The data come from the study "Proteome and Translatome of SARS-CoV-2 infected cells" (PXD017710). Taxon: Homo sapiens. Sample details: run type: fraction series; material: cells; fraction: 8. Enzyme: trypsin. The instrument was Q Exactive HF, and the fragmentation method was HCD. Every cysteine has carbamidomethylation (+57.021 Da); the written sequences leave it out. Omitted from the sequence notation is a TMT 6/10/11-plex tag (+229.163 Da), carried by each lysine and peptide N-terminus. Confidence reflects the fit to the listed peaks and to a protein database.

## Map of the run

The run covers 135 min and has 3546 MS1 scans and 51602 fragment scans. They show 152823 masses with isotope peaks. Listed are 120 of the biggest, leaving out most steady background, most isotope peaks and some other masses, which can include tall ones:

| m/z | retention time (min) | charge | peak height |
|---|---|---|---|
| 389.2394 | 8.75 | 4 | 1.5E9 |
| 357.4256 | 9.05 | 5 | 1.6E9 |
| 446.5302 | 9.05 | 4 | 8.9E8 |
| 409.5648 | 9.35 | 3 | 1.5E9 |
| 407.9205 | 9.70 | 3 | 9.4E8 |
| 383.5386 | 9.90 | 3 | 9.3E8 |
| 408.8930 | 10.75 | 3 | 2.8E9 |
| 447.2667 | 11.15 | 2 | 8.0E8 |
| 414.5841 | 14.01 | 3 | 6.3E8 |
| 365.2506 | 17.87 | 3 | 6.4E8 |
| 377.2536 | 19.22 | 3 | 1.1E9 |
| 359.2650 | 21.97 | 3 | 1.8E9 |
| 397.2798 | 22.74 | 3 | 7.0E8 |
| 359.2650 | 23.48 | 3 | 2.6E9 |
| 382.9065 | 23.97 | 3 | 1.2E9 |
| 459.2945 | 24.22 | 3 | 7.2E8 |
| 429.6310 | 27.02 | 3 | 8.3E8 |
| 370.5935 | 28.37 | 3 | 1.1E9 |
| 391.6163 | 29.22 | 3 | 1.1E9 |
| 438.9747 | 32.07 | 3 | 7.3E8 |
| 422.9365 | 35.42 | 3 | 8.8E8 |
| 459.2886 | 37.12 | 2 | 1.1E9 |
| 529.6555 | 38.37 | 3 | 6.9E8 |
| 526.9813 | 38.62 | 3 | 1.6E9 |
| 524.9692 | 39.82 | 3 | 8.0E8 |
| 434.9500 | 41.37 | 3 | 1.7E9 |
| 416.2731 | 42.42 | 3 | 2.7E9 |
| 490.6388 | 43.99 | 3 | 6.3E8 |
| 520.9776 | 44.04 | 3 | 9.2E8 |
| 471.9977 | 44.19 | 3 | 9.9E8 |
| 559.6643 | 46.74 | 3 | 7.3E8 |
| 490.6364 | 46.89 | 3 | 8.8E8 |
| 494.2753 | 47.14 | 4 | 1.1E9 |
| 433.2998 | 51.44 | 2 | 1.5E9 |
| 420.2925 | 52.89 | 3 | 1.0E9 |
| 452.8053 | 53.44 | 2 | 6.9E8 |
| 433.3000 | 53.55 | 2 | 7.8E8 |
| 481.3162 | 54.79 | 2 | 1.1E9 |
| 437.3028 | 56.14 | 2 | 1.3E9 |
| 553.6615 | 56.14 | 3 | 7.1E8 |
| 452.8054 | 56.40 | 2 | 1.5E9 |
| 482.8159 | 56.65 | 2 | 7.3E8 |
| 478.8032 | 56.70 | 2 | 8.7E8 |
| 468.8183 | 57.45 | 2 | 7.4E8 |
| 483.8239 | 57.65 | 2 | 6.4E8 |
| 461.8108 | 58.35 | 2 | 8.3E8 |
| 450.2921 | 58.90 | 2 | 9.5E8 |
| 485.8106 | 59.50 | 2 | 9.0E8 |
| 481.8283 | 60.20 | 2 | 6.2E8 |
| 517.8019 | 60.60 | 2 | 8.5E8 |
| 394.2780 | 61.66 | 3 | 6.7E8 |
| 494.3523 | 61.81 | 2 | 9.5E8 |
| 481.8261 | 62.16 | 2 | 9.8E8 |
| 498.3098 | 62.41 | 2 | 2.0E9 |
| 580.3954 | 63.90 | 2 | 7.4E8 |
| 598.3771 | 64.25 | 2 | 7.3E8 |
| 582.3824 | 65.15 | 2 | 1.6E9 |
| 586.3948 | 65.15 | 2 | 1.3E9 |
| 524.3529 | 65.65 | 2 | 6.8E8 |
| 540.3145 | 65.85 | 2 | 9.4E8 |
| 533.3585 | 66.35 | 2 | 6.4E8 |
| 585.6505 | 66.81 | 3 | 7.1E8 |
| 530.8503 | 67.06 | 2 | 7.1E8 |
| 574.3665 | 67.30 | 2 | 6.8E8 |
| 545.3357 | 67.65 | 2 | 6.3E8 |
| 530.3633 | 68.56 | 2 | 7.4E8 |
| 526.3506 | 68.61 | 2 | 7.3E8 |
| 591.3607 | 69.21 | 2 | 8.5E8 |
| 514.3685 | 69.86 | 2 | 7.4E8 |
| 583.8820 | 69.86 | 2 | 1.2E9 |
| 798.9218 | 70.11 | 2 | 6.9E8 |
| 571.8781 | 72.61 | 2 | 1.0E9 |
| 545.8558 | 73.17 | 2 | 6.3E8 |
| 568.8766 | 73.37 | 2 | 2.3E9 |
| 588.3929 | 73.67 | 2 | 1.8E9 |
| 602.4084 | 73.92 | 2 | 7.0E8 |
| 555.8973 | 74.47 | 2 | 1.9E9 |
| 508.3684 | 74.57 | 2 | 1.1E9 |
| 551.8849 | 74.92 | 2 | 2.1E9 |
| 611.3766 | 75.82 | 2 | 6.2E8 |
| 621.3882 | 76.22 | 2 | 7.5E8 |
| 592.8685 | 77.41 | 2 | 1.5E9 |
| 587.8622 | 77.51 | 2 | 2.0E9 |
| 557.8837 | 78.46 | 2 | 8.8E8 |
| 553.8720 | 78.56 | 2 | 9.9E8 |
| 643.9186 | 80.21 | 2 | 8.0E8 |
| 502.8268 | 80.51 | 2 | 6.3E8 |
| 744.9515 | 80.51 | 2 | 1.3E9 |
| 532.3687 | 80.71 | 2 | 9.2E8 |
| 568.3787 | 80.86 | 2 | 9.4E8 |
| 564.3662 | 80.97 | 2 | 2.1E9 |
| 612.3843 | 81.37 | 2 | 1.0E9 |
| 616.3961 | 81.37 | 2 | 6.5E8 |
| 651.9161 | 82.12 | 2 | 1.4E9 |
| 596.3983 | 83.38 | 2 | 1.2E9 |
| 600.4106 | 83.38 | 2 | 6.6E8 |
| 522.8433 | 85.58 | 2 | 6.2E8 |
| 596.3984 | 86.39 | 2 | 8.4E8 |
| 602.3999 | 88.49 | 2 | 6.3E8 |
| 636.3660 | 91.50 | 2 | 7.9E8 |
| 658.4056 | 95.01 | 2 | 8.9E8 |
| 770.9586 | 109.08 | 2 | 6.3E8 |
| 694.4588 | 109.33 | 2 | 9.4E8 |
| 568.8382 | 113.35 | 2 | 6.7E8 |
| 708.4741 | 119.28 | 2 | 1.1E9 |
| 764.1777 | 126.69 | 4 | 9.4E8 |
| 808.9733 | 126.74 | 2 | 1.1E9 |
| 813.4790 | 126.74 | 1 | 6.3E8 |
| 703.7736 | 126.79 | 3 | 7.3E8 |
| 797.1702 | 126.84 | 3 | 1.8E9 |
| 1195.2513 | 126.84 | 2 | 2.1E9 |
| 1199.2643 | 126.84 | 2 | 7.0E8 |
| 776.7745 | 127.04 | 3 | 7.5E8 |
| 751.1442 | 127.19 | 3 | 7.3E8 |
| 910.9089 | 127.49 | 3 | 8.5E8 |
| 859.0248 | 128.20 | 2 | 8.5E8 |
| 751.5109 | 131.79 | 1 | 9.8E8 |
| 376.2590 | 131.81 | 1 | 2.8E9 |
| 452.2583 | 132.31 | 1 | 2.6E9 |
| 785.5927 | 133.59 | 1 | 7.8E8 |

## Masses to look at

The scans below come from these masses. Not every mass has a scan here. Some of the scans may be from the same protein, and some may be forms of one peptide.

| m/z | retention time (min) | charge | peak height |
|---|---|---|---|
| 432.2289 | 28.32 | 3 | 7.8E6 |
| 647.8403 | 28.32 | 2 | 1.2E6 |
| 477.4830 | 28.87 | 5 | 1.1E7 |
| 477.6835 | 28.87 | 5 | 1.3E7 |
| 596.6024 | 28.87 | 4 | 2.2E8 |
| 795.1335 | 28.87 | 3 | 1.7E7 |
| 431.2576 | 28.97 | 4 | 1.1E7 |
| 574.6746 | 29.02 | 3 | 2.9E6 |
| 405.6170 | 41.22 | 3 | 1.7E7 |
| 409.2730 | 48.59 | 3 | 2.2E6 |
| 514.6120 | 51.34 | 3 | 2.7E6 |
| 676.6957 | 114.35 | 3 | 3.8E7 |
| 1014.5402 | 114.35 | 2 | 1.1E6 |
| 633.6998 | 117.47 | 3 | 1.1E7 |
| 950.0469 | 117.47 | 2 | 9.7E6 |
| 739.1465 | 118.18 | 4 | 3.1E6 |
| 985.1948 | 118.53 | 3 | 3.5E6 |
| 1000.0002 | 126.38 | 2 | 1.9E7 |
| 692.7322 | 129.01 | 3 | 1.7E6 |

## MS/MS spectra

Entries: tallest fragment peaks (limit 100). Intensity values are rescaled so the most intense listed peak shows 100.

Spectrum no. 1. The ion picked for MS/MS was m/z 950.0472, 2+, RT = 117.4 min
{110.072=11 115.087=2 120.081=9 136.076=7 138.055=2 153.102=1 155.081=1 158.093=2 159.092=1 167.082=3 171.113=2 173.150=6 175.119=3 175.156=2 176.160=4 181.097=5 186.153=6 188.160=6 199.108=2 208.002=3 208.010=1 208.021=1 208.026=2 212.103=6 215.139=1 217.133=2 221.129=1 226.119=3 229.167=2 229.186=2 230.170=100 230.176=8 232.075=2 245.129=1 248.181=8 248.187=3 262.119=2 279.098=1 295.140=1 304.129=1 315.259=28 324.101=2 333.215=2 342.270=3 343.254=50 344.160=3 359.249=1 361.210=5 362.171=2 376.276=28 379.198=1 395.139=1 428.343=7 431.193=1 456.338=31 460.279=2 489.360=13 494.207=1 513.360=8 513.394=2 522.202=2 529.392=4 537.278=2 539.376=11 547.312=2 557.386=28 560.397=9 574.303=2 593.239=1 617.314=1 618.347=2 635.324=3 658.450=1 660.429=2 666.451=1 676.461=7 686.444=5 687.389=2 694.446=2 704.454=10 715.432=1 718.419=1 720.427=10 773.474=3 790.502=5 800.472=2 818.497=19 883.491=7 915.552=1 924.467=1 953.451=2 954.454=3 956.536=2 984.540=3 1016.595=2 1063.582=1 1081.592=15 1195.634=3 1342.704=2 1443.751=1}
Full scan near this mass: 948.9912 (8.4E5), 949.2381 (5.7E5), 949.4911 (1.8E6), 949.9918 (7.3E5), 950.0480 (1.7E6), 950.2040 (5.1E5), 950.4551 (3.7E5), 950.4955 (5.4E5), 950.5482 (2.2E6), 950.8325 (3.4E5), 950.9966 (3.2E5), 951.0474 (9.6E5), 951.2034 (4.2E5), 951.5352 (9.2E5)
Proposed sequence: LLTFNPTYCALK, near certain, 99%
Fragment matches: 120.081 = Imm-F | 136.076 = Imm-Y | 171.113 = int. PT-CO | 181.097 = int. PT-H2O | 199.108 = int. PT | 212.103 = int. NP | 215.139 = int. LT | 230.170 = cleaved tag | 232.075 = int. CA | 262.119 = int. FN | 315.259 = a1+ | 324.101 = int. YC | 343.254 = b1+ | 344.160 = int. PTY-H2O | 359.249 = y1-NH3+ | 362.171 = int. PTY | 376.276 = y1+ | 395.139 = int. YCA | 428.343 = a2+ | 456.338 = b2+ | 489.360 = y2+ | 522.202 = int. PTYC | 529.392 = a3+ | 539.376 = b3-H2O+ | 557.386 = b3+ | 560.397 = y3+ | 593.239 = int. PTYCA | 676.461 = a4+ | 686.444 = b4-H2O+ | 704.454 = b4+ | 720.427 = y4+ | 790.502 = a5+ | 818.497 = b5+ | 883.491 = y5+ | 915.552 = b6+ | 984.540 = y6+ | 1016.595 = b7+ | 1063.582 = y7-H2O+ | 1081.592 = y7+ | 1195.634 = y8+ | 1342.704 = y9+ | 1443.751 = y10+

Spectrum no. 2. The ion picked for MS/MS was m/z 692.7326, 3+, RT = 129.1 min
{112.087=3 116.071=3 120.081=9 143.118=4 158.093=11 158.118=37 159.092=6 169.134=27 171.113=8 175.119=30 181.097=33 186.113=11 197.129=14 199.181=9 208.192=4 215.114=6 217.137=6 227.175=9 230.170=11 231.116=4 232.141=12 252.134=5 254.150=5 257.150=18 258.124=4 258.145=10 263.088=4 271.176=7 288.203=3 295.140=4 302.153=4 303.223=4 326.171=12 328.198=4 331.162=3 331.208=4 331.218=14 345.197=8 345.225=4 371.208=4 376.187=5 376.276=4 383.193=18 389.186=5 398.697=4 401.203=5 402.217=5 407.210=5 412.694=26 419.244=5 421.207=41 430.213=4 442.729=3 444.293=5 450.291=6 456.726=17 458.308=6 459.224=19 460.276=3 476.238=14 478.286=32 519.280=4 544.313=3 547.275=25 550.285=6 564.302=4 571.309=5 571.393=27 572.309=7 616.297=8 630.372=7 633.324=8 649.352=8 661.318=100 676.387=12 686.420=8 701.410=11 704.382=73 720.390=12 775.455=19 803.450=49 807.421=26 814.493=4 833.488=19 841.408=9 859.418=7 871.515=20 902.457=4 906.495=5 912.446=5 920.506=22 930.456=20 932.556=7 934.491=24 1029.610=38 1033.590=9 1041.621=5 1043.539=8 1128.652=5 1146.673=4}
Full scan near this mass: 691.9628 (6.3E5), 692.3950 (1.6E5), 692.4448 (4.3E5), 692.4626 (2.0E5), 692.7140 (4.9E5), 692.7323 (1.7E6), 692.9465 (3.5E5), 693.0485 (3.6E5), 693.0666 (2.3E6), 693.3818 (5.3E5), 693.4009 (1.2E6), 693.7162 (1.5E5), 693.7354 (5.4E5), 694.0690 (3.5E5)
Proposed sequence: TFPEVMIPVFDILLGR, near certain, 99%
Fragment matches: 112.087 = Imm-R-NH3 | 120.081 = Imm-F | 158.093 = y1-NH3+ | 175.119 = y1+ | 215.114 = y2-NH3+ | 230.170 = cleaved tag | 232.141 = y2+ | 303.223 = a1+ | 326.171 = int. PEV | 328.198 = y3-NH3+ | 331.218 = b1+ | 345.225 = y3+ | 376.187 = int. FDI | 450.291 = a2+ | 458.308 = y4+ | 459.224 = int. PVFD | 460.276 = b2-H2O+ | 478.286 = b2+ | 571.393 = y5+ | 572.309 = int. PVFDI | 676.387 = a4+ | 686.420 = y6+ | 704.382 = b4+ | 775.455 = a5+ | 803.450 = b5+ | 833.488 = y7+ | 906.495 = a6+ | 932.556 = y8+ | 934.491 = b6+ | 1029.610 = y9+

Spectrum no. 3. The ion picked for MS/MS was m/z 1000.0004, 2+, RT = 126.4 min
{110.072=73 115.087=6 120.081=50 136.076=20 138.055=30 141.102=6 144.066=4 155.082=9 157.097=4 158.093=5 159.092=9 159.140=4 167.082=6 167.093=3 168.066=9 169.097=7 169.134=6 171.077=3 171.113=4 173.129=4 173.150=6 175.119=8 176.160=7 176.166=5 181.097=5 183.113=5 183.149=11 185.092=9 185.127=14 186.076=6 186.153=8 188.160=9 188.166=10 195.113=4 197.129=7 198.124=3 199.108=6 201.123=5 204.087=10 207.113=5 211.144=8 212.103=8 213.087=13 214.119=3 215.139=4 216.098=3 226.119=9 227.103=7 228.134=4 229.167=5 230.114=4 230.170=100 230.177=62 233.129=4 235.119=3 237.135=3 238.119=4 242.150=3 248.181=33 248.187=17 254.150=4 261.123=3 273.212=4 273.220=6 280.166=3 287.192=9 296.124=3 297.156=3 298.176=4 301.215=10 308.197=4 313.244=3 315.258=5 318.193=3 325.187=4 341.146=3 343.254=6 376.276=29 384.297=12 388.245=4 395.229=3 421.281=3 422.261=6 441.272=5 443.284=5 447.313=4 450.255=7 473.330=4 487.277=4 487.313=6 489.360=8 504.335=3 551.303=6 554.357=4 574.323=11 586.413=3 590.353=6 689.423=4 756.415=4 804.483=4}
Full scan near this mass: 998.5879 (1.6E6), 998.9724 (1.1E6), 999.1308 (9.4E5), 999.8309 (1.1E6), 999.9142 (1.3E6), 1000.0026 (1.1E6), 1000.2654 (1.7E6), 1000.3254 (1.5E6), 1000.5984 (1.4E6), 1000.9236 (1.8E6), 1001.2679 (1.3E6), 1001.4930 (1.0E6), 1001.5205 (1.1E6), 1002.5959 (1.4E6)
Proposed sequence: unknown

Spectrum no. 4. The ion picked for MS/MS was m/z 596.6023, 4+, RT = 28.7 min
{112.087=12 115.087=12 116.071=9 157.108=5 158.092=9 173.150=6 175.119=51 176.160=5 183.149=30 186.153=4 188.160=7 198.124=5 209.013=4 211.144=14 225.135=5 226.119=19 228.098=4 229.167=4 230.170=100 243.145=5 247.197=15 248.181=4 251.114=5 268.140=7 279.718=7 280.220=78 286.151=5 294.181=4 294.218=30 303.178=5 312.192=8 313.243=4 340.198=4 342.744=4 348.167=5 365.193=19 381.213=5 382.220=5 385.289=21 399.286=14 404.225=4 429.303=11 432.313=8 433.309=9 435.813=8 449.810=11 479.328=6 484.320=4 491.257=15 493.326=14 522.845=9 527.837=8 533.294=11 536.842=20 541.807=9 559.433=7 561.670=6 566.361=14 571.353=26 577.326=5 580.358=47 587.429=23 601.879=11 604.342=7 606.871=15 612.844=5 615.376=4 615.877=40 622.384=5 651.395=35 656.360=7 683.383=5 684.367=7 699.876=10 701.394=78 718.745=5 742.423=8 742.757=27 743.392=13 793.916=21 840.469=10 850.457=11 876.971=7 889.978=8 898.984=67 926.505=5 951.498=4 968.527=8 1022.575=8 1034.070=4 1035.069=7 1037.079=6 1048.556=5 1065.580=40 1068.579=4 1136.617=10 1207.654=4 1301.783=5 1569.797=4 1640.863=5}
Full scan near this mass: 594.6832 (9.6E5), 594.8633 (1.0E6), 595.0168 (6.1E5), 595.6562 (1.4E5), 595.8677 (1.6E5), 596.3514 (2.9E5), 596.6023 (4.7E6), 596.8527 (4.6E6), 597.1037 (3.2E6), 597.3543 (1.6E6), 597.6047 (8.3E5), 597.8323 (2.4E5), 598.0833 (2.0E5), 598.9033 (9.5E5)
Proposed sequence: KPLTSSSAAPQRPISTQR, near certain, 99%
Fragment matches: 112.087 = Imm-R-NH3 | 157.108 = y1-H2O+ | 158.092 = y1-NH3+ | 175.119 = y1+ | 183.149 = int. PL-CO | 198.124 = int. PQ-CO | 211.144 = int. PL | 226.119 = int. PQ | 230.170 = cleaved tag | 286.151 = y2-NH3+ | 294.181 = int. PLT-H2O | 294.218 = b1++ | 303.178 = y2+ | 312.192 = int. PLT | 342.744 = b2++ | 382.220 = int. PQR | 399.286 = b3++ | 404.225 = y3+ | 449.810 = b4++ | 484.320 = b5-H2O++ | 491.257 = y4+ | 493.326 = b5++ | 527.837 = b6-H2O++ | 533.294 = y9-NH3++ | 536.842 = b6++ | 541.807 = y9++ | 559.433 = a1+ | 561.670 = b12+++ | 571.353 = b7-H2O++ | 577.326 = y10++ | 580.358 = b7++ | 587.429 = b1+ | 604.342 = y5+ | 606.871 = b8-H2O++ | 612.844 = y11++ | 615.877 = b8++ | 651.395 = b9++ | 656.360 = y12++ | 683.383 = y6-H2O+ | 684.367 = y6-NH3+ | 699.876 = y13++ | 701.394 = y6+ | 743.392 = y14++ | 793.916 = y15++ | 840.469 = y7-NH3+ | 850.457 = y16++ | 889.978 = y17-H2O++ | 898.984 = y17++ | 968.527 = y8-NH3+ | 1065.580 = y9-NH3+ | 1136.617 = y10-NH3+ | 1207.654 = y11-NH3+ | 1301.783 = b9+ | 1569.797 = y15-NH3+

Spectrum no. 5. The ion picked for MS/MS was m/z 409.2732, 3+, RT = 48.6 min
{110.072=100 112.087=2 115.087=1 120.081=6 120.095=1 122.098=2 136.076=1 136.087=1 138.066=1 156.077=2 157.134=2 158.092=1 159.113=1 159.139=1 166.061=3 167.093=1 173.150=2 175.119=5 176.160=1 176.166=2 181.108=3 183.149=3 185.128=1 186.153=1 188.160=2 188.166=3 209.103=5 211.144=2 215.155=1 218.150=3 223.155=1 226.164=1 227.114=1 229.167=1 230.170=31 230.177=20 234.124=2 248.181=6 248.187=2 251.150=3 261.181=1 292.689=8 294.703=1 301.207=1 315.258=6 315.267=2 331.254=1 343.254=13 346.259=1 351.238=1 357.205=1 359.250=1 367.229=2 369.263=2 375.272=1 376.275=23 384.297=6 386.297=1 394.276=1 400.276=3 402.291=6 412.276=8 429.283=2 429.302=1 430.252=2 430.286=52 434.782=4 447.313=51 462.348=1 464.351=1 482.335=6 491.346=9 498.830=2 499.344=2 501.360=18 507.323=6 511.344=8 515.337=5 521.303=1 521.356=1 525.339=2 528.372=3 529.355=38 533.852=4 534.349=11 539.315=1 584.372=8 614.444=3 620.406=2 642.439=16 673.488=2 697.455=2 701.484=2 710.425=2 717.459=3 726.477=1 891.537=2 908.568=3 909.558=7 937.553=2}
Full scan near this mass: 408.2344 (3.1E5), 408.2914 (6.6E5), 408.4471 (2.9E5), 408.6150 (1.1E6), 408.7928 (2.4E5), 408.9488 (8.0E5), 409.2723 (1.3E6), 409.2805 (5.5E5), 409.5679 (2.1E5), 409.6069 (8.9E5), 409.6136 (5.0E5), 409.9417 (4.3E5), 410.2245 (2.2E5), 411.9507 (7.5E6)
Proposed sequence: LSVLHAK, near certain, 99%
Fragment matches: 110.072 = Imm-H | 181.108 = int. HA-CO | 209.103 = int. HA | 223.155 = int. LH-CO | 230.170 = cleaved tag | 251.150 = int. LH | 292.689 = y3++ | 315.258 = a1+ | 343.254 = b1+ | 359.250 = y1-NH3+ | 376.275 = y1+ | 402.291 = a2+ | 412.276 = b2-H2O+ | 429.302 = y2-H2O+ | 430.286 = b2+ | 447.313 = y2+ | 501.360 = a3+ | 511.344 = b3-H2O+ | 529.355 = b3+ | 584.372 = y3+ | 614.444 = a4+ | 642.439 = b4+ | 697.455 = y4+

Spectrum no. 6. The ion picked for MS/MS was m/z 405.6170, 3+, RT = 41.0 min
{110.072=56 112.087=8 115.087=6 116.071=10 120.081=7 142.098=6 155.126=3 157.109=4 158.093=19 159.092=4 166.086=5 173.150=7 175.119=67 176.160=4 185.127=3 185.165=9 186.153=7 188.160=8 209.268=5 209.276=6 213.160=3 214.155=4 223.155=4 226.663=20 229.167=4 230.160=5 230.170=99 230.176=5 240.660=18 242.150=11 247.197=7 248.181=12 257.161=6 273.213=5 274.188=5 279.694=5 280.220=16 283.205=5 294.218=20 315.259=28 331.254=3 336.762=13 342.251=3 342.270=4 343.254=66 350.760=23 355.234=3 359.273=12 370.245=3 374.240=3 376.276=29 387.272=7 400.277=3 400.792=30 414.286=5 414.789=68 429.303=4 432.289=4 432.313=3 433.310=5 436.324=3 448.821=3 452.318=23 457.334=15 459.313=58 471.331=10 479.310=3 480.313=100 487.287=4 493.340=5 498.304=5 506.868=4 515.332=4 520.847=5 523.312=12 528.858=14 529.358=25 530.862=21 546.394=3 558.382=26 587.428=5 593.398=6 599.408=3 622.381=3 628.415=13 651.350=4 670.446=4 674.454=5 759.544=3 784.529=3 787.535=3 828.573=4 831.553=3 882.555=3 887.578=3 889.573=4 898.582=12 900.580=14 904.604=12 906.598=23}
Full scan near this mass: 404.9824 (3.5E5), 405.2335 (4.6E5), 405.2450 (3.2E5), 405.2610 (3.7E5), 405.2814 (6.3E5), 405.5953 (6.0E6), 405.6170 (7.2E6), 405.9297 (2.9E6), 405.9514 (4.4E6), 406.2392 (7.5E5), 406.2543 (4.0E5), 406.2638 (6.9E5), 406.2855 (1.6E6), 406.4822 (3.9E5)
Proposed sequence: KILGAVR, likely, 75%; something unlisted, long shot, 25%
Fragment matches: 112.087 = Imm-R-NH3 | 157.109 = y1-H2O+ | 158.093 = y1-NH3+ | 175.119 = y1+ | 230.170 = cleaved tag | 257.161 = y2-NH3+ | 274.188 = y2+ | 294.218 = b1++ | 350.760 = b2++ | 471.331 = b5++ | 498.304 = y5-NH3+ | 515.332 = y5+ | 587.428 = b1+ | 628.415 = y6+

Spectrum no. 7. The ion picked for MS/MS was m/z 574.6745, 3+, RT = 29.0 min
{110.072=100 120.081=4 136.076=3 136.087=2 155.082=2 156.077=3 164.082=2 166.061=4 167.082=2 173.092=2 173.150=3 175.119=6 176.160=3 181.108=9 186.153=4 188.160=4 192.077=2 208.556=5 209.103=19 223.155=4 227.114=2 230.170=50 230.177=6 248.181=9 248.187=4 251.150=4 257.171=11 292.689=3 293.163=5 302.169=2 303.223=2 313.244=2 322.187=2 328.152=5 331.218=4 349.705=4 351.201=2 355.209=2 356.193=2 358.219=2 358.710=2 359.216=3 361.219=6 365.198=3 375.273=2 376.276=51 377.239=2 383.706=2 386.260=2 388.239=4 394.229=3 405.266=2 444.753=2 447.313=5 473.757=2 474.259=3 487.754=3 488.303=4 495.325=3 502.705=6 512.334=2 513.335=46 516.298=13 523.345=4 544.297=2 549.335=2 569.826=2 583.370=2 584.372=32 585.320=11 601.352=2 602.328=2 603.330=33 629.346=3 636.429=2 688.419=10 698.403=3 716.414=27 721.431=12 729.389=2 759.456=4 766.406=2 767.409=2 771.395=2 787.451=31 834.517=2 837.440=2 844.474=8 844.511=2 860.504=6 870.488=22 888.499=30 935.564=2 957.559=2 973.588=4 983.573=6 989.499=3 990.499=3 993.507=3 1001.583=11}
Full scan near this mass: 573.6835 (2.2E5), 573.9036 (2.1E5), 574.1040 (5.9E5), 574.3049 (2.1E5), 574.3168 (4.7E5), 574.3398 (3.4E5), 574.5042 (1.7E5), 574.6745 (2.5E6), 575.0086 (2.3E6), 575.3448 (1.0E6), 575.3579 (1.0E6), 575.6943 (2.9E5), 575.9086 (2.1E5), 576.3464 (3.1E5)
Proposed sequence: TGQSLATLHAHK, near certain, 99%
Fragment matches: 110.072 = Imm-H | 155.082 = int. AT-H2O | 173.092 = int. AT | 181.108 = int. HA-CO | 209.103 = int. HA | 223.155 = int. LH-CO | 230.170 = cleaved tag | 251.150 = int. LH | 257.171 = y2++ | 292.689 = y3++ | 303.223 = a1+ | 322.187 = int. LHA | 331.218 = b1+ | 361.219 = y4++ | 376.276 = y1+ | 388.239 = b2+ | 488.303 = a3+ | 495.325 = y2-H2O+ | 513.335 = y2+ | 516.298 = b3+ | 569.826 = b9++ | 584.372 = y3+ | 585.320 = b4-H2O+ | 603.330 = b4+ | 688.419 = a5+ | 698.403 = b5-H2O+ | 716.414 = b5+ | 721.431 = y4+ | 759.456 = a6+ | 787.451 = b6+ | 834.517 = y5+ | 860.504 = a7+ | 870.488 = b7-H2O+ | 888.499 = b7+ | 935.564 = y6+ | 973.588 = a8+ | 983.573 = b8-H2O+ | 1001.583 = b8+

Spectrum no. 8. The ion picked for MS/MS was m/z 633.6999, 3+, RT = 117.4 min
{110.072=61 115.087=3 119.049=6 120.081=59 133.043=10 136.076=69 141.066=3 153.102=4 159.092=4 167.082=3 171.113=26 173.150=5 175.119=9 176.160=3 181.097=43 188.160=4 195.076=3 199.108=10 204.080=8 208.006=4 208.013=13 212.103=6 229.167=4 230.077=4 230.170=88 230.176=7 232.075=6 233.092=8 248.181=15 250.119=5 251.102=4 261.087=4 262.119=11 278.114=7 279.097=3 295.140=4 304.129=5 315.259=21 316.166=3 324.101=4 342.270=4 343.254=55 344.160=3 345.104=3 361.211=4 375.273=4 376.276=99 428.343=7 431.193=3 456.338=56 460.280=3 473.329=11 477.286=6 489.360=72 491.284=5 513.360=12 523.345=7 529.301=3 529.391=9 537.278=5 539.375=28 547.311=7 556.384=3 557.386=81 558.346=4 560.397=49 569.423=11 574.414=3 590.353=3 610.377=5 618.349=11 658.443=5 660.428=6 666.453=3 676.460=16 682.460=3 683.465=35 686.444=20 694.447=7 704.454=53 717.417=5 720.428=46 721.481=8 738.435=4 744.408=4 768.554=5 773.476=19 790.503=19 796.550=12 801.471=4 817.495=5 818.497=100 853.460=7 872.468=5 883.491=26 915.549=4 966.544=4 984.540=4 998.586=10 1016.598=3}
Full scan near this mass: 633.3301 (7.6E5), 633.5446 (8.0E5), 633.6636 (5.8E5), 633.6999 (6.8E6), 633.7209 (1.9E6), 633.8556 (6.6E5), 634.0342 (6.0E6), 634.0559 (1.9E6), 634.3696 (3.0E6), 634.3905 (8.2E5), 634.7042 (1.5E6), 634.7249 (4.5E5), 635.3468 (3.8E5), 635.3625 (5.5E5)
The same neutral mass as scan 1, in a different charge state and at about the same time. Recurring here: that scan's b6+, b7+, y1+, y2+, y3+, y4+, y5+ and y6+.
Proposed sequence: LLTFNPTYCALK, near certain, 99%
Fragment matches: 120.081 = Imm-F | 133.043 = Imm-C(cam) | 136.076 = Imm-Y | 171.113 = int. PT-CO | 181.097 = int. PT-H2O | 199.108 = int. PT | 204.080 = int. CA-CO | 212.103 = int. NP | 230.170 = cleaved tag | 232.075 = int. CA | 262.119 = int. FN | 315.259 = a1+ | 324.101 = int. YC | 343.254 = b1+ | 376.276 = y1+ | 428.343 = a2+ | 456.338 = b2+ | 489.360 = y2+ | 529.391 = a3+ | 539.375 = b3-H2O+ | 557.386 = b3+ | 560.397 = y3+ | 676.460 = a4+ | 686.444 = b4-H2O+ | 704.454 = b4+ | 720.428 = y4+ | 790.503 = a5+ | 801.471 = b5-NH3+ | 818.497 = b5+ | 883.491 = y5+ | 915.549 = b6+ | 984.540 = y6+ | 998.586 = b7-H2O+ | 1016.598 = b7+

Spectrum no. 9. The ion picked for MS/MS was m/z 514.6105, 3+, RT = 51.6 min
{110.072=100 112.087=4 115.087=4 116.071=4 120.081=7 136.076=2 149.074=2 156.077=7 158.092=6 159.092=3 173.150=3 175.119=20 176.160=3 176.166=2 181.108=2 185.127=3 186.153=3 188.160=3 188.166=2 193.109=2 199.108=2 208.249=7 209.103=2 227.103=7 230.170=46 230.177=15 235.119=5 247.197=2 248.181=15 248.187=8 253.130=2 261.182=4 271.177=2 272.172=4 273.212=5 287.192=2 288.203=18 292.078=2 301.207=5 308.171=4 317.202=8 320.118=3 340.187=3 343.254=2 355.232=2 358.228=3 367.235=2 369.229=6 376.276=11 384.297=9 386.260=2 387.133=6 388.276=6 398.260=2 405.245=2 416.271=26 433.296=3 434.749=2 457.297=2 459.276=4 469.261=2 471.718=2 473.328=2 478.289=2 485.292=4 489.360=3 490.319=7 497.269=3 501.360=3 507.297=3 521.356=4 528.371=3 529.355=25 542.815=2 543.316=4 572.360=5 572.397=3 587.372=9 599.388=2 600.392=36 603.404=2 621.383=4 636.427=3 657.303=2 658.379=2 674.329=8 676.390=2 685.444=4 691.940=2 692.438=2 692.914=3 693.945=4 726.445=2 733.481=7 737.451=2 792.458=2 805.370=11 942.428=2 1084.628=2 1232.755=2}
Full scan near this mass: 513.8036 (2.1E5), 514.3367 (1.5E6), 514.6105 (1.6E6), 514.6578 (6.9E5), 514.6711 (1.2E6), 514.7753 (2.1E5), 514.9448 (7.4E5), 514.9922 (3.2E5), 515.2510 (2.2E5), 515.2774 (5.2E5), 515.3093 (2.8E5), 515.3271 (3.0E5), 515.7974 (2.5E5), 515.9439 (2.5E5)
Proposed sequence: SVIAHMCPEIR, near certain, 99%
Fragment matches: 110.072 = Imm-H | 112.087 = Imm-R-NH3 | 158.092 = y1-NH3+ | 175.119 = y1+ | 181.108 = int. AH-CO | 185.127 = int. IA | 199.108 = int. PE-CO | 209.103 = int. AH | 227.103 = int. PE | 230.170 = cleaved tag | 271.177 = y2-NH3+ | 288.203 = y2+ | 292.078 = int. MC | 317.202 = b1+ | 340.187 = int. PEI | 369.229 = b5++ | 387.133 = int. CPE | 388.276 = a2+ | 398.260 = b2-H2O+ | 416.271 = b2+ | 434.749 = b6++ | 471.718 = y7++ | 497.269 = y4-NH3+ | 501.360 = a3+ | 529.355 = b3+ | 572.397 = a4+ | 600.392 = b4+ | 657.303 = y5-NH3+ | 674.329 = y5+ | 737.451 = b5+ | 805.370 = y6+ | 942.428 = y7+

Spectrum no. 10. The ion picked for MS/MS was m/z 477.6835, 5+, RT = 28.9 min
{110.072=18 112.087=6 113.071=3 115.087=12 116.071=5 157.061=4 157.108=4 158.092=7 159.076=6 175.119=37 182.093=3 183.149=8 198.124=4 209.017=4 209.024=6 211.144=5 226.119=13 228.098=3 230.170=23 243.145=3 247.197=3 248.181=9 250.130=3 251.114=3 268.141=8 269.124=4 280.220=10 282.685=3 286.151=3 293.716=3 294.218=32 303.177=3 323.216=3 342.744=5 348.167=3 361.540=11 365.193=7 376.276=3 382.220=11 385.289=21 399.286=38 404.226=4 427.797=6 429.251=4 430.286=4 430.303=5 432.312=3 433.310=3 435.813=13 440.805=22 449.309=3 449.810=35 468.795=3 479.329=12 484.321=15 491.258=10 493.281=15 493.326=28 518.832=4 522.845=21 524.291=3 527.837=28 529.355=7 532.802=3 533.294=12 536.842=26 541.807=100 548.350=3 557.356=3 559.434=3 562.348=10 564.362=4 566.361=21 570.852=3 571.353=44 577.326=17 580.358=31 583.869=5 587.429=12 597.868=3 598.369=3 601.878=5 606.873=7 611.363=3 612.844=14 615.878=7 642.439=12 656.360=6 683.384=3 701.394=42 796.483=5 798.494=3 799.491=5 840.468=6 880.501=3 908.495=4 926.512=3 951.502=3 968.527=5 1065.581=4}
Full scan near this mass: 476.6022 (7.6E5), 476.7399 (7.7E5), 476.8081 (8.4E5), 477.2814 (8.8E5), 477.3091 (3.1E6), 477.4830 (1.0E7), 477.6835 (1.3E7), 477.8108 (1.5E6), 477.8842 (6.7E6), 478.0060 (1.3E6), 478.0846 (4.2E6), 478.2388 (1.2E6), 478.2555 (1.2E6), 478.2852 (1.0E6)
Proposed sequence: KPLTSSSAAPQRPISTQR selected as M+1, near certain, 99%
Fragment matches: 112.087 = Imm-R-NH3 | 157.108 = y1-H2O+ | 158.092 = y1-NH3+ | 159.076 = int. SA | 175.119 = y1+ | 183.149 = int. PL-CO | 198.124 = int. PQ-CO | 211.144 = int. PL | 226.119 = int. PQ | 230.170 = cleaved tag | 286.151 = y2-NH3+ | 294.218 = b1++ | 303.177 = y2+ | 342.744 = b2++ | 361.540 = y9+++ | 382.220 = int. PQR | 399.286 = b3++ | 404.226 = y3+ | 429.251 = y7++ | 440.805 = b4-H2O++ | 449.810 = b4++ | 484.321 = b5-H2O++ | 491.258 = y4+ | 493.281 = y8++ | 493.326 = b5++ | 527.837 = b6-H2O++ | 532.802 = y9-H2O++ | 533.294 = y9-NH3++ | 536.842 = b6++ | 541.807 = y9++ | 559.434 = a1+ | 571.353 = b7-H2O++ | 577.326 = y10++ | 580.358 = b7++ | 587.429 = b1+ | 606.873 = b8-H2O++ | 612.844 = y11++ | 615.878 = b8++ | 656.360 = y12++ | 683.384 = y6-H2O+ | 701.394 = y6+ | 840.468 = y7-NH3+ | 968.527 = y8-NH3+ | 1065.581 = y9-NH3+

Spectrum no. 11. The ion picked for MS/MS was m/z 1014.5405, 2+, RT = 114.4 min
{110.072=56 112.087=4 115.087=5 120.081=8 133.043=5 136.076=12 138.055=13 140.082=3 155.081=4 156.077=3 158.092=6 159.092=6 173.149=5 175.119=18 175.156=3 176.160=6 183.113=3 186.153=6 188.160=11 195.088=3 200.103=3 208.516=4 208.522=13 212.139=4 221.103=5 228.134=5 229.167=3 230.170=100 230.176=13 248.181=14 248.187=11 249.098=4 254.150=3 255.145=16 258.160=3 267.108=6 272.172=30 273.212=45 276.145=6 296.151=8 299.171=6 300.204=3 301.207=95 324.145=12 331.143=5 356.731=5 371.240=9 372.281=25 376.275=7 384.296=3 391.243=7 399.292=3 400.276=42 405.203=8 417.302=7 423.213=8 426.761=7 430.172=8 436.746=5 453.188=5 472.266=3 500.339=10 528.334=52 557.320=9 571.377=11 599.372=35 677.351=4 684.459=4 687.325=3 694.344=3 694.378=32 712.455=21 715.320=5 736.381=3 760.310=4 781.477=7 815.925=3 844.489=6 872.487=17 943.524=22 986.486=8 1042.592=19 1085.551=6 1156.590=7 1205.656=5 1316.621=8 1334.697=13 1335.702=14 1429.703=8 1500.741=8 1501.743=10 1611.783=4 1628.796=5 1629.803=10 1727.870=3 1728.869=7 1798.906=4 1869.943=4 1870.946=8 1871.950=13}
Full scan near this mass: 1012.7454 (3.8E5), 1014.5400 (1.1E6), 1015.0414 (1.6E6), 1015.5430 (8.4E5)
Proposed sequence: AVQALCAVYEHWVPR, near certain, 99%
Fragment matches: 110.072 = Imm-H | 112.087 = Imm-R-NH3 | 133.043 = Imm-C(cam) | 136.076 = Imm-Y | 158.092 = y1-NH3+ | 159.092 = Imm-W | 175.119 = y1+ | 200.103 = int. QA | 228.134 = int. VQ | 230.170 = cleaved tag | 249.098 = int. EH-H2O | 255.145 = y2-NH3+ | 267.108 = int. EH | 272.172 = y2+ | 273.212 = a1+ | 296.151 = int. HW-CO | 299.171 = int. VQA | 301.207 = b1+ | 324.145 = int. HW | 331.143 = int. CAV | 371.240 = y3+ | 372.281 = a2+ | 400.276 = b2+ | 423.213 = int. HWV | 430.172 = int. YEH | 453.188 = int. EHW | 500.339 = a3+ | 528.334 = b3+ | 557.320 = y4+ | 571.377 = a4+ | 599.372 = b4+ | 677.351 = y5-NH3+ | 684.459 = a5+ | 694.378 = y5+ | 712.455 = b5+ | 736.381 = b11++ | 844.489 = a6+ | 872.487 = b6+ | 943.524 = b7+ | 986.486 = y7+ | 1042.592 = b8+ | 1085.551 = y8+ | 1156.590 = y9+ | 1205.656 = b9+ | 1316.621 = y10+ | 1334.697 = b10+ | 1335.702 = b10+ isotope | 1429.703 = y11+ | 1500.741 = y12+ | 1501.743 = y12+ isotope | 1611.783 = y13-NH3+ | 1628.796 = y13+ | 1727.870 = y14+

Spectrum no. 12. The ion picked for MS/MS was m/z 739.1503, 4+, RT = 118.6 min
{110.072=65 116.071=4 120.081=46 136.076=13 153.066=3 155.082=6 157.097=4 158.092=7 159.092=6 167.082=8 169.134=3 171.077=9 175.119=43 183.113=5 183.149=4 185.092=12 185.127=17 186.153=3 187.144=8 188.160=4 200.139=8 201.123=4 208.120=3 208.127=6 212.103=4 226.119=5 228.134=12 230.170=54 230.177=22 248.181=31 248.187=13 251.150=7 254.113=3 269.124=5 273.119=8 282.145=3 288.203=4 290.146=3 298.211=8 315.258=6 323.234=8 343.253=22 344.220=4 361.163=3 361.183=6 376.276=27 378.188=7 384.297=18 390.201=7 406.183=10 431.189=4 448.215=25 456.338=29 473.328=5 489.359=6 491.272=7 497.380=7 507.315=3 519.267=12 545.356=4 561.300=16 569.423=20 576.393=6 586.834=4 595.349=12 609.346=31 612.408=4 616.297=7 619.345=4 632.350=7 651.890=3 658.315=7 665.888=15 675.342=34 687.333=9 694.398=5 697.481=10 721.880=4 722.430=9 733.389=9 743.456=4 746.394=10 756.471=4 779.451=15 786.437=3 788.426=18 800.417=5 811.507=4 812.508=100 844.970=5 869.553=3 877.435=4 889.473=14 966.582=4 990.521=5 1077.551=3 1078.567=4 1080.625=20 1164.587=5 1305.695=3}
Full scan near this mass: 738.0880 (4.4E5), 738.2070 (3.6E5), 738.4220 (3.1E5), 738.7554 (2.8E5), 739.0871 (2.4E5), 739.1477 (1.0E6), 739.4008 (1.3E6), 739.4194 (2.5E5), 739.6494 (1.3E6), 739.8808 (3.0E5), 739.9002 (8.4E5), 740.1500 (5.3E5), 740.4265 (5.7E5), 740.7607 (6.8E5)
Proposed sequence: LLLQDPGNHLINMTSSTTLNLSADR, near certain, 99%
Fragment matches: 110.072 = Imm-H | 155.082 = int. PG | 158.092 = y1-NH3+ | 175.119 = y1+ | 183.113 = int. LS-H2O | 200.139 = int. IN-CO | 201.123 = int. LS | 228.134 = int. IN | 230.170 = cleaved tag | 251.150 = int. HL | 269.124 = int. PGN | 273.119 = y2-NH3+ | 290.146 = y2+ | 315.258 = a1+ | 343.253 = b1+ | 361.183 = y3+ | 406.183 = int. PGNH | 431.189 = y4-NH3+ | 448.215 = y4+ | 456.338 = b2+ | 519.267 = int. PGNHL | 561.300 = y5+ | 569.423 = b3+ | 609.346 = b9++ | 632.350 = int. PGNHLI | 658.315 = y6-NH3+ | 665.888 = b10++ | 675.342 = y6+ | 697.481 = b4+ | 722.430 = b11++ | 779.451 = b12++ | 788.426 = y7+ | 812.508 = b5+ | 844.970 = b13++ | 889.473 = y8+ | 966.582 = b7+ | 990.521 = y9+ | 1077.551 = y10+ | 1080.625 = b8+ | 1164.587 = y11+

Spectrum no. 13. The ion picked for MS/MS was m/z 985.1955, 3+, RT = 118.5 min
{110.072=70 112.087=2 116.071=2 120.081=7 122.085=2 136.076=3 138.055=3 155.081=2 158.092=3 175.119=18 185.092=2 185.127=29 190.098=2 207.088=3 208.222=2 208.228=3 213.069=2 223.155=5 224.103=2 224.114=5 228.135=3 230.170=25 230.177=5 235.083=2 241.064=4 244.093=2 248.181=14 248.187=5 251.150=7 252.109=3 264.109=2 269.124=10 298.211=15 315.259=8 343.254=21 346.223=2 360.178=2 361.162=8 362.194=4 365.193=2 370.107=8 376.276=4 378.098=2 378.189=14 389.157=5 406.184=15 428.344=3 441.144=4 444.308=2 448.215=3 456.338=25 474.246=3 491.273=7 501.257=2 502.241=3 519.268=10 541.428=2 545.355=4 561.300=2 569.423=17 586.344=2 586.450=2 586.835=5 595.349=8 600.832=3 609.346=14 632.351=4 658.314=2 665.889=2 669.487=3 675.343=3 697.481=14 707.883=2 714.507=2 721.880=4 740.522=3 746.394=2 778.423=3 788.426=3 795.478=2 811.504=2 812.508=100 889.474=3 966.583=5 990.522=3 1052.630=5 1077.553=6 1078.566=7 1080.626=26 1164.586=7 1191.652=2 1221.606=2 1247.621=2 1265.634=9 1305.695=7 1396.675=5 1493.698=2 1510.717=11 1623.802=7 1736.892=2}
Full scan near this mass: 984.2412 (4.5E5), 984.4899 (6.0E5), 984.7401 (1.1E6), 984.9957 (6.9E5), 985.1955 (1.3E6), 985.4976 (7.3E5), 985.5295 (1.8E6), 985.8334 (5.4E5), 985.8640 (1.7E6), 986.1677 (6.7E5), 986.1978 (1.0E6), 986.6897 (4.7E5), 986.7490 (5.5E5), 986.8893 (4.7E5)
Same neutral mass as scan 12, at another charge and at about the same time. Shared peaks include scan 12's y4+, y5+, y6+, y7+, y8+, y9+, y10+ and y11+.
Proposed sequence: LLLQDPGNHLINMTSSTTLNLSADR, near certain, 99%
Fragment matches: 110.072 = Imm-H | 112.087 = Imm-R-NH3 | 155.081 = int. PG | 158.092 = y1-NH3+ | 175.119 = y1+ | 223.155 = int. HL-CO | 224.114 = int. NH-CO | 228.135 = int. IN | 230.170 = cleaved tag | 244.093 = int. QD | 251.150 = int. HL | 252.109 = int. NH | 269.124 = int. PGN | 315.259 = a1+ | 343.254 = b1+ | 365.193 = int. NHL | 406.184 = int. PGNH | 428.344 = a2+ | 448.215 = y4+ | 456.338 = b2+ | 519.268 = int. PGNHL | 541.428 = a3+ | 561.300 = y5+ | 569.423 = b3+ | 600.832 = b9-NH3++ | 609.346 = b9++ | 632.351 = int. PGNHLI | 658.314 = y6-NH3+ | 665.889 = b10++ | 669.487 = a4+ | 675.343 = y6+ | 697.481 = b4+ | 788.426 = y7+ | 795.478 = b5-NH3+ | 812.508 = b5+ | 889.474 = y8+ | 966.583 = b7+ | 990.522 = y9+ | 1052.630 = a8+ | 1077.553 = y10+ | 1078.566 = y10+ isotope | 1080.626 = b8+ | 1164.586 = y11+ | 1247.621 = y12-H2O+ | 1265.634 = y12+ | 1396.675 = y13+ | 1493.698 = y14-NH3+ | 1510.717 = y14+ | 1623.802 = y15+ | 1736.892 = y16+

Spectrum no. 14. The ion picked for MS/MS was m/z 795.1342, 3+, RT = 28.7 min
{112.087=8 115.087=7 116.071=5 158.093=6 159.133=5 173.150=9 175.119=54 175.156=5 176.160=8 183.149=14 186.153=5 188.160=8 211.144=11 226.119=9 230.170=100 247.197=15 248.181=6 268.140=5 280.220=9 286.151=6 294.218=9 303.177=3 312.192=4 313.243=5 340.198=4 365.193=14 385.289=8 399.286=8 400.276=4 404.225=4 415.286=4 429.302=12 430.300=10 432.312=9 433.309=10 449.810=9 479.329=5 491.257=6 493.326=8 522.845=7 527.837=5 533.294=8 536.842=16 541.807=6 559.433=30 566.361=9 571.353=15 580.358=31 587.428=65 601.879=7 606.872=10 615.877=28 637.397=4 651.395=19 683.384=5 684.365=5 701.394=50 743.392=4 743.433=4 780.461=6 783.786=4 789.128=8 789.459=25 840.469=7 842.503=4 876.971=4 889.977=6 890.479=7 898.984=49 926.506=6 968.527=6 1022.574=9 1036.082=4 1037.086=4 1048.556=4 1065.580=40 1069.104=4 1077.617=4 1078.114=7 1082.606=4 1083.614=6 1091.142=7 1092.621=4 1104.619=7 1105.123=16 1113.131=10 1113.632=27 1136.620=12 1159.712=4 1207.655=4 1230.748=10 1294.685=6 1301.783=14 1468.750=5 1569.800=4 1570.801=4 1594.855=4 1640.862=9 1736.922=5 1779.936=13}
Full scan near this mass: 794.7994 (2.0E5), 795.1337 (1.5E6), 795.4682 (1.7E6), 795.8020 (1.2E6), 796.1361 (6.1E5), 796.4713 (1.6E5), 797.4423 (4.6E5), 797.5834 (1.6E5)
Same neutral mass as scan 4, at another charge and at about the same time. The peaks in common include that scan's y1+, y2+, y3+, y4+, y6+, y9++, y14++ and y17++.
Proposed sequence: KPLTSSSAAPQRPISTQR, near certain, 99%
Fragment matches: 112.087 = Imm-R-NH3 | 158.093 = y1-NH3+ | 175.119 = y1+ | 183.149 = int. PL-CO | 211.144 = int. PL | 226.119 = int. PQ | 230.170 = cleaved tag | 286.151 = y2-NH3+ | 294.218 = b1++ | 303.177 = y2+ | 312.192 = int. PLT | 399.286 = b3++ | 404.225 = y3+ | 449.810 = b4++ | 491.257 = y4+ | 493.326 = b5++ | 527.837 = b6-H2O++ | 533.294 = y9-NH3++ | 536.842 = b6++ | 541.807 = y9++ | 559.433 = a1+ | 571.353 = b7-H2O++ | 580.358 = b7++ | 587.428 = b1+ | 606.872 = b8-H2O++ | 615.877 = b8++ | 651.395 = b9++ | 683.384 = y6-H2O+ | 684.365 = y6-NH3+ | 701.394 = y6+ | 743.392 = y14++ | 789.128 = precursor-H2O+++ | 789.459 = precursor-NH3+++ | 840.469 = y7-NH3+ | 889.977 = y17-H2O++ | 890.479 = y17-NH3++ | 898.984 = y17++ | 968.527 = y8-NH3+ | 1065.580 = y9-NH3+ | 1082.606 = y9+ | 1136.620 = y10-NH3+ | 1159.712 = b7+ | 1207.655 = y11-NH3+ | 1230.748 = b8+ | 1294.685 = y12-NH3+ | 1301.783 = b9+ | 1468.750 = y14-NH3+ | 1569.800 = y15-NH3+ | 1570.801 = y15-NH3+ isotope | 1779.936 = y17-NH3+

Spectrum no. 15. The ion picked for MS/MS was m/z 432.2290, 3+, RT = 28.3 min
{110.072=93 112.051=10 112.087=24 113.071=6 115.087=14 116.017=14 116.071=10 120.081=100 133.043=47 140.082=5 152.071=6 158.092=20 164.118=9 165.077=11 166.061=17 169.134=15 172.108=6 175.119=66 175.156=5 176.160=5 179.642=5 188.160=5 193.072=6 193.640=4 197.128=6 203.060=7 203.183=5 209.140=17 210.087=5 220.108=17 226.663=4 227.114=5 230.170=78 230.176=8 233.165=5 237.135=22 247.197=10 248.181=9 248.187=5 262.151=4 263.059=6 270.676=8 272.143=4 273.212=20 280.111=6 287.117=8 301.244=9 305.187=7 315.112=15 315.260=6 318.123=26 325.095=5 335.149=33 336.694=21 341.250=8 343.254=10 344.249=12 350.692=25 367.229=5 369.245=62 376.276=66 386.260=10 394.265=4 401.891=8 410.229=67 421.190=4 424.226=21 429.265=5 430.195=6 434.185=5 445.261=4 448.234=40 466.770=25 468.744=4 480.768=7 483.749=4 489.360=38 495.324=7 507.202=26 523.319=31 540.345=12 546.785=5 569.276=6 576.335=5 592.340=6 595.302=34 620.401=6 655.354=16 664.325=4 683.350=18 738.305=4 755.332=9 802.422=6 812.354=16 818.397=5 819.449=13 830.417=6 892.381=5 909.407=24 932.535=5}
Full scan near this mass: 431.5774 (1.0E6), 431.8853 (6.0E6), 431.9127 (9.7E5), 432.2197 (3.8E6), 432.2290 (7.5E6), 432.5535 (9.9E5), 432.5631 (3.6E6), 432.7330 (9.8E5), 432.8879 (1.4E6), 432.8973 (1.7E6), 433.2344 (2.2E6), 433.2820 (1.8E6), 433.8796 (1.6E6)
Proposed sequence: RPGCFLCR, near certain, 99%
Fragment matches: 112.087 = Imm-R-NH3 | 120.081 = Imm-F | 133.043 = Imm-C(cam) | 158.092 = y1-NH3+ | 175.119 = y1+ | 193.640 = b1++ | 230.170 = cleaved tag | 270.676 = b3++ | 315.112 = int. PGC | 318.123 = y2-NH3+ | 335.149 = y2+ | 350.692 = b4++ | 421.190 = int. CFL | 424.226 = b5++ | 448.234 = y3+ | 480.768 = b6++ | 523.319 = b3-NH3+ | 540.345 = b3+ | 595.302 = y4+ | 683.350 = b4-NH3+ | 738.305 = y5-NH3+ | 755.332 = y5+ | 812.354 = y6+ | 830.417 = b5-NH3+ | 892.381 = y7-NH3+ | 909.407 = y7+

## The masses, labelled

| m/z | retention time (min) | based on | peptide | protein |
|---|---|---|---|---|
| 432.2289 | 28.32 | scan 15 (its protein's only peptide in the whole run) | RPGCFLCR | PRXL2A (rests on one peptide) |
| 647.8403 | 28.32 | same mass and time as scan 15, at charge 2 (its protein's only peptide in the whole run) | RPGCFLCR | PRXL2A (rests on one peptide) |
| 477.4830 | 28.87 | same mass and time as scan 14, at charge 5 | KPLTSSSAAPQRPISTQR | MAPRE1 |
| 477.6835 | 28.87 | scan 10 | KPLTSSSAAPQRPISTQR selected as M+1 | MAPRE1 |
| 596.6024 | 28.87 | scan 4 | KPLTSSSAAPQRPISTQR | MAPRE1 |
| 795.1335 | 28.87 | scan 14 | KPLTSSSAAPQRPISTQR | MAPRE1 |
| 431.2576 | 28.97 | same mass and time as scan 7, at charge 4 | TGQSLATLHAHK | WDR33 |
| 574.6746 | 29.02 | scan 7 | TGQSLATLHAHK | WDR33 |
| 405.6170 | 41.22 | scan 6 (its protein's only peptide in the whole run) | KILGAVR (uncertain) | USH1G, if the peptide is right (rests on one peptide) |
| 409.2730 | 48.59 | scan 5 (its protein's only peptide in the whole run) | LSVLHAK | ABTB2 (rests on one peptide) |
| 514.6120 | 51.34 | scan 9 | SVIAHMCPEIR | UGDH |
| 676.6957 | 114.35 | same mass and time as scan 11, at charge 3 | AVQALCAVYEHWVPR | UGDH |
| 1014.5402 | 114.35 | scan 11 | AVQALCAVYEHWVPR | UGDH |
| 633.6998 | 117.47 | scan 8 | LLTFNPTYCALK | UBE4A |
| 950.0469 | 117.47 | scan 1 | LLTFNPTYCALK | UBE4A |
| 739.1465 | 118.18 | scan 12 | LLLQDPGNHLINMTSSTTLNLSADR | UBE4A |
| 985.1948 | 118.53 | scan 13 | LLLQDPGNHLINMTSSTTLNLSADR | UBE4A |
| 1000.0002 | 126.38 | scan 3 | unlabelled | - |
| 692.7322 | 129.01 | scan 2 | TFPEVMIPVFDILLGR | UBE4A |

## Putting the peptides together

- Scans 1, 2, 8, 12 and 13: 3 peptides of Ubiquitin conjugation factor E4 A (UBE4A, Q14139). These scans cover residues 142-166, 264-279 and 457-468 of its 1066 residues.
- Scans 9 and 11: 2 peptides of UDP-glucose 6-dehydrogenase (UGDH, O60701). These scans cover residues 21-31 and 191-205 of its 494 residues.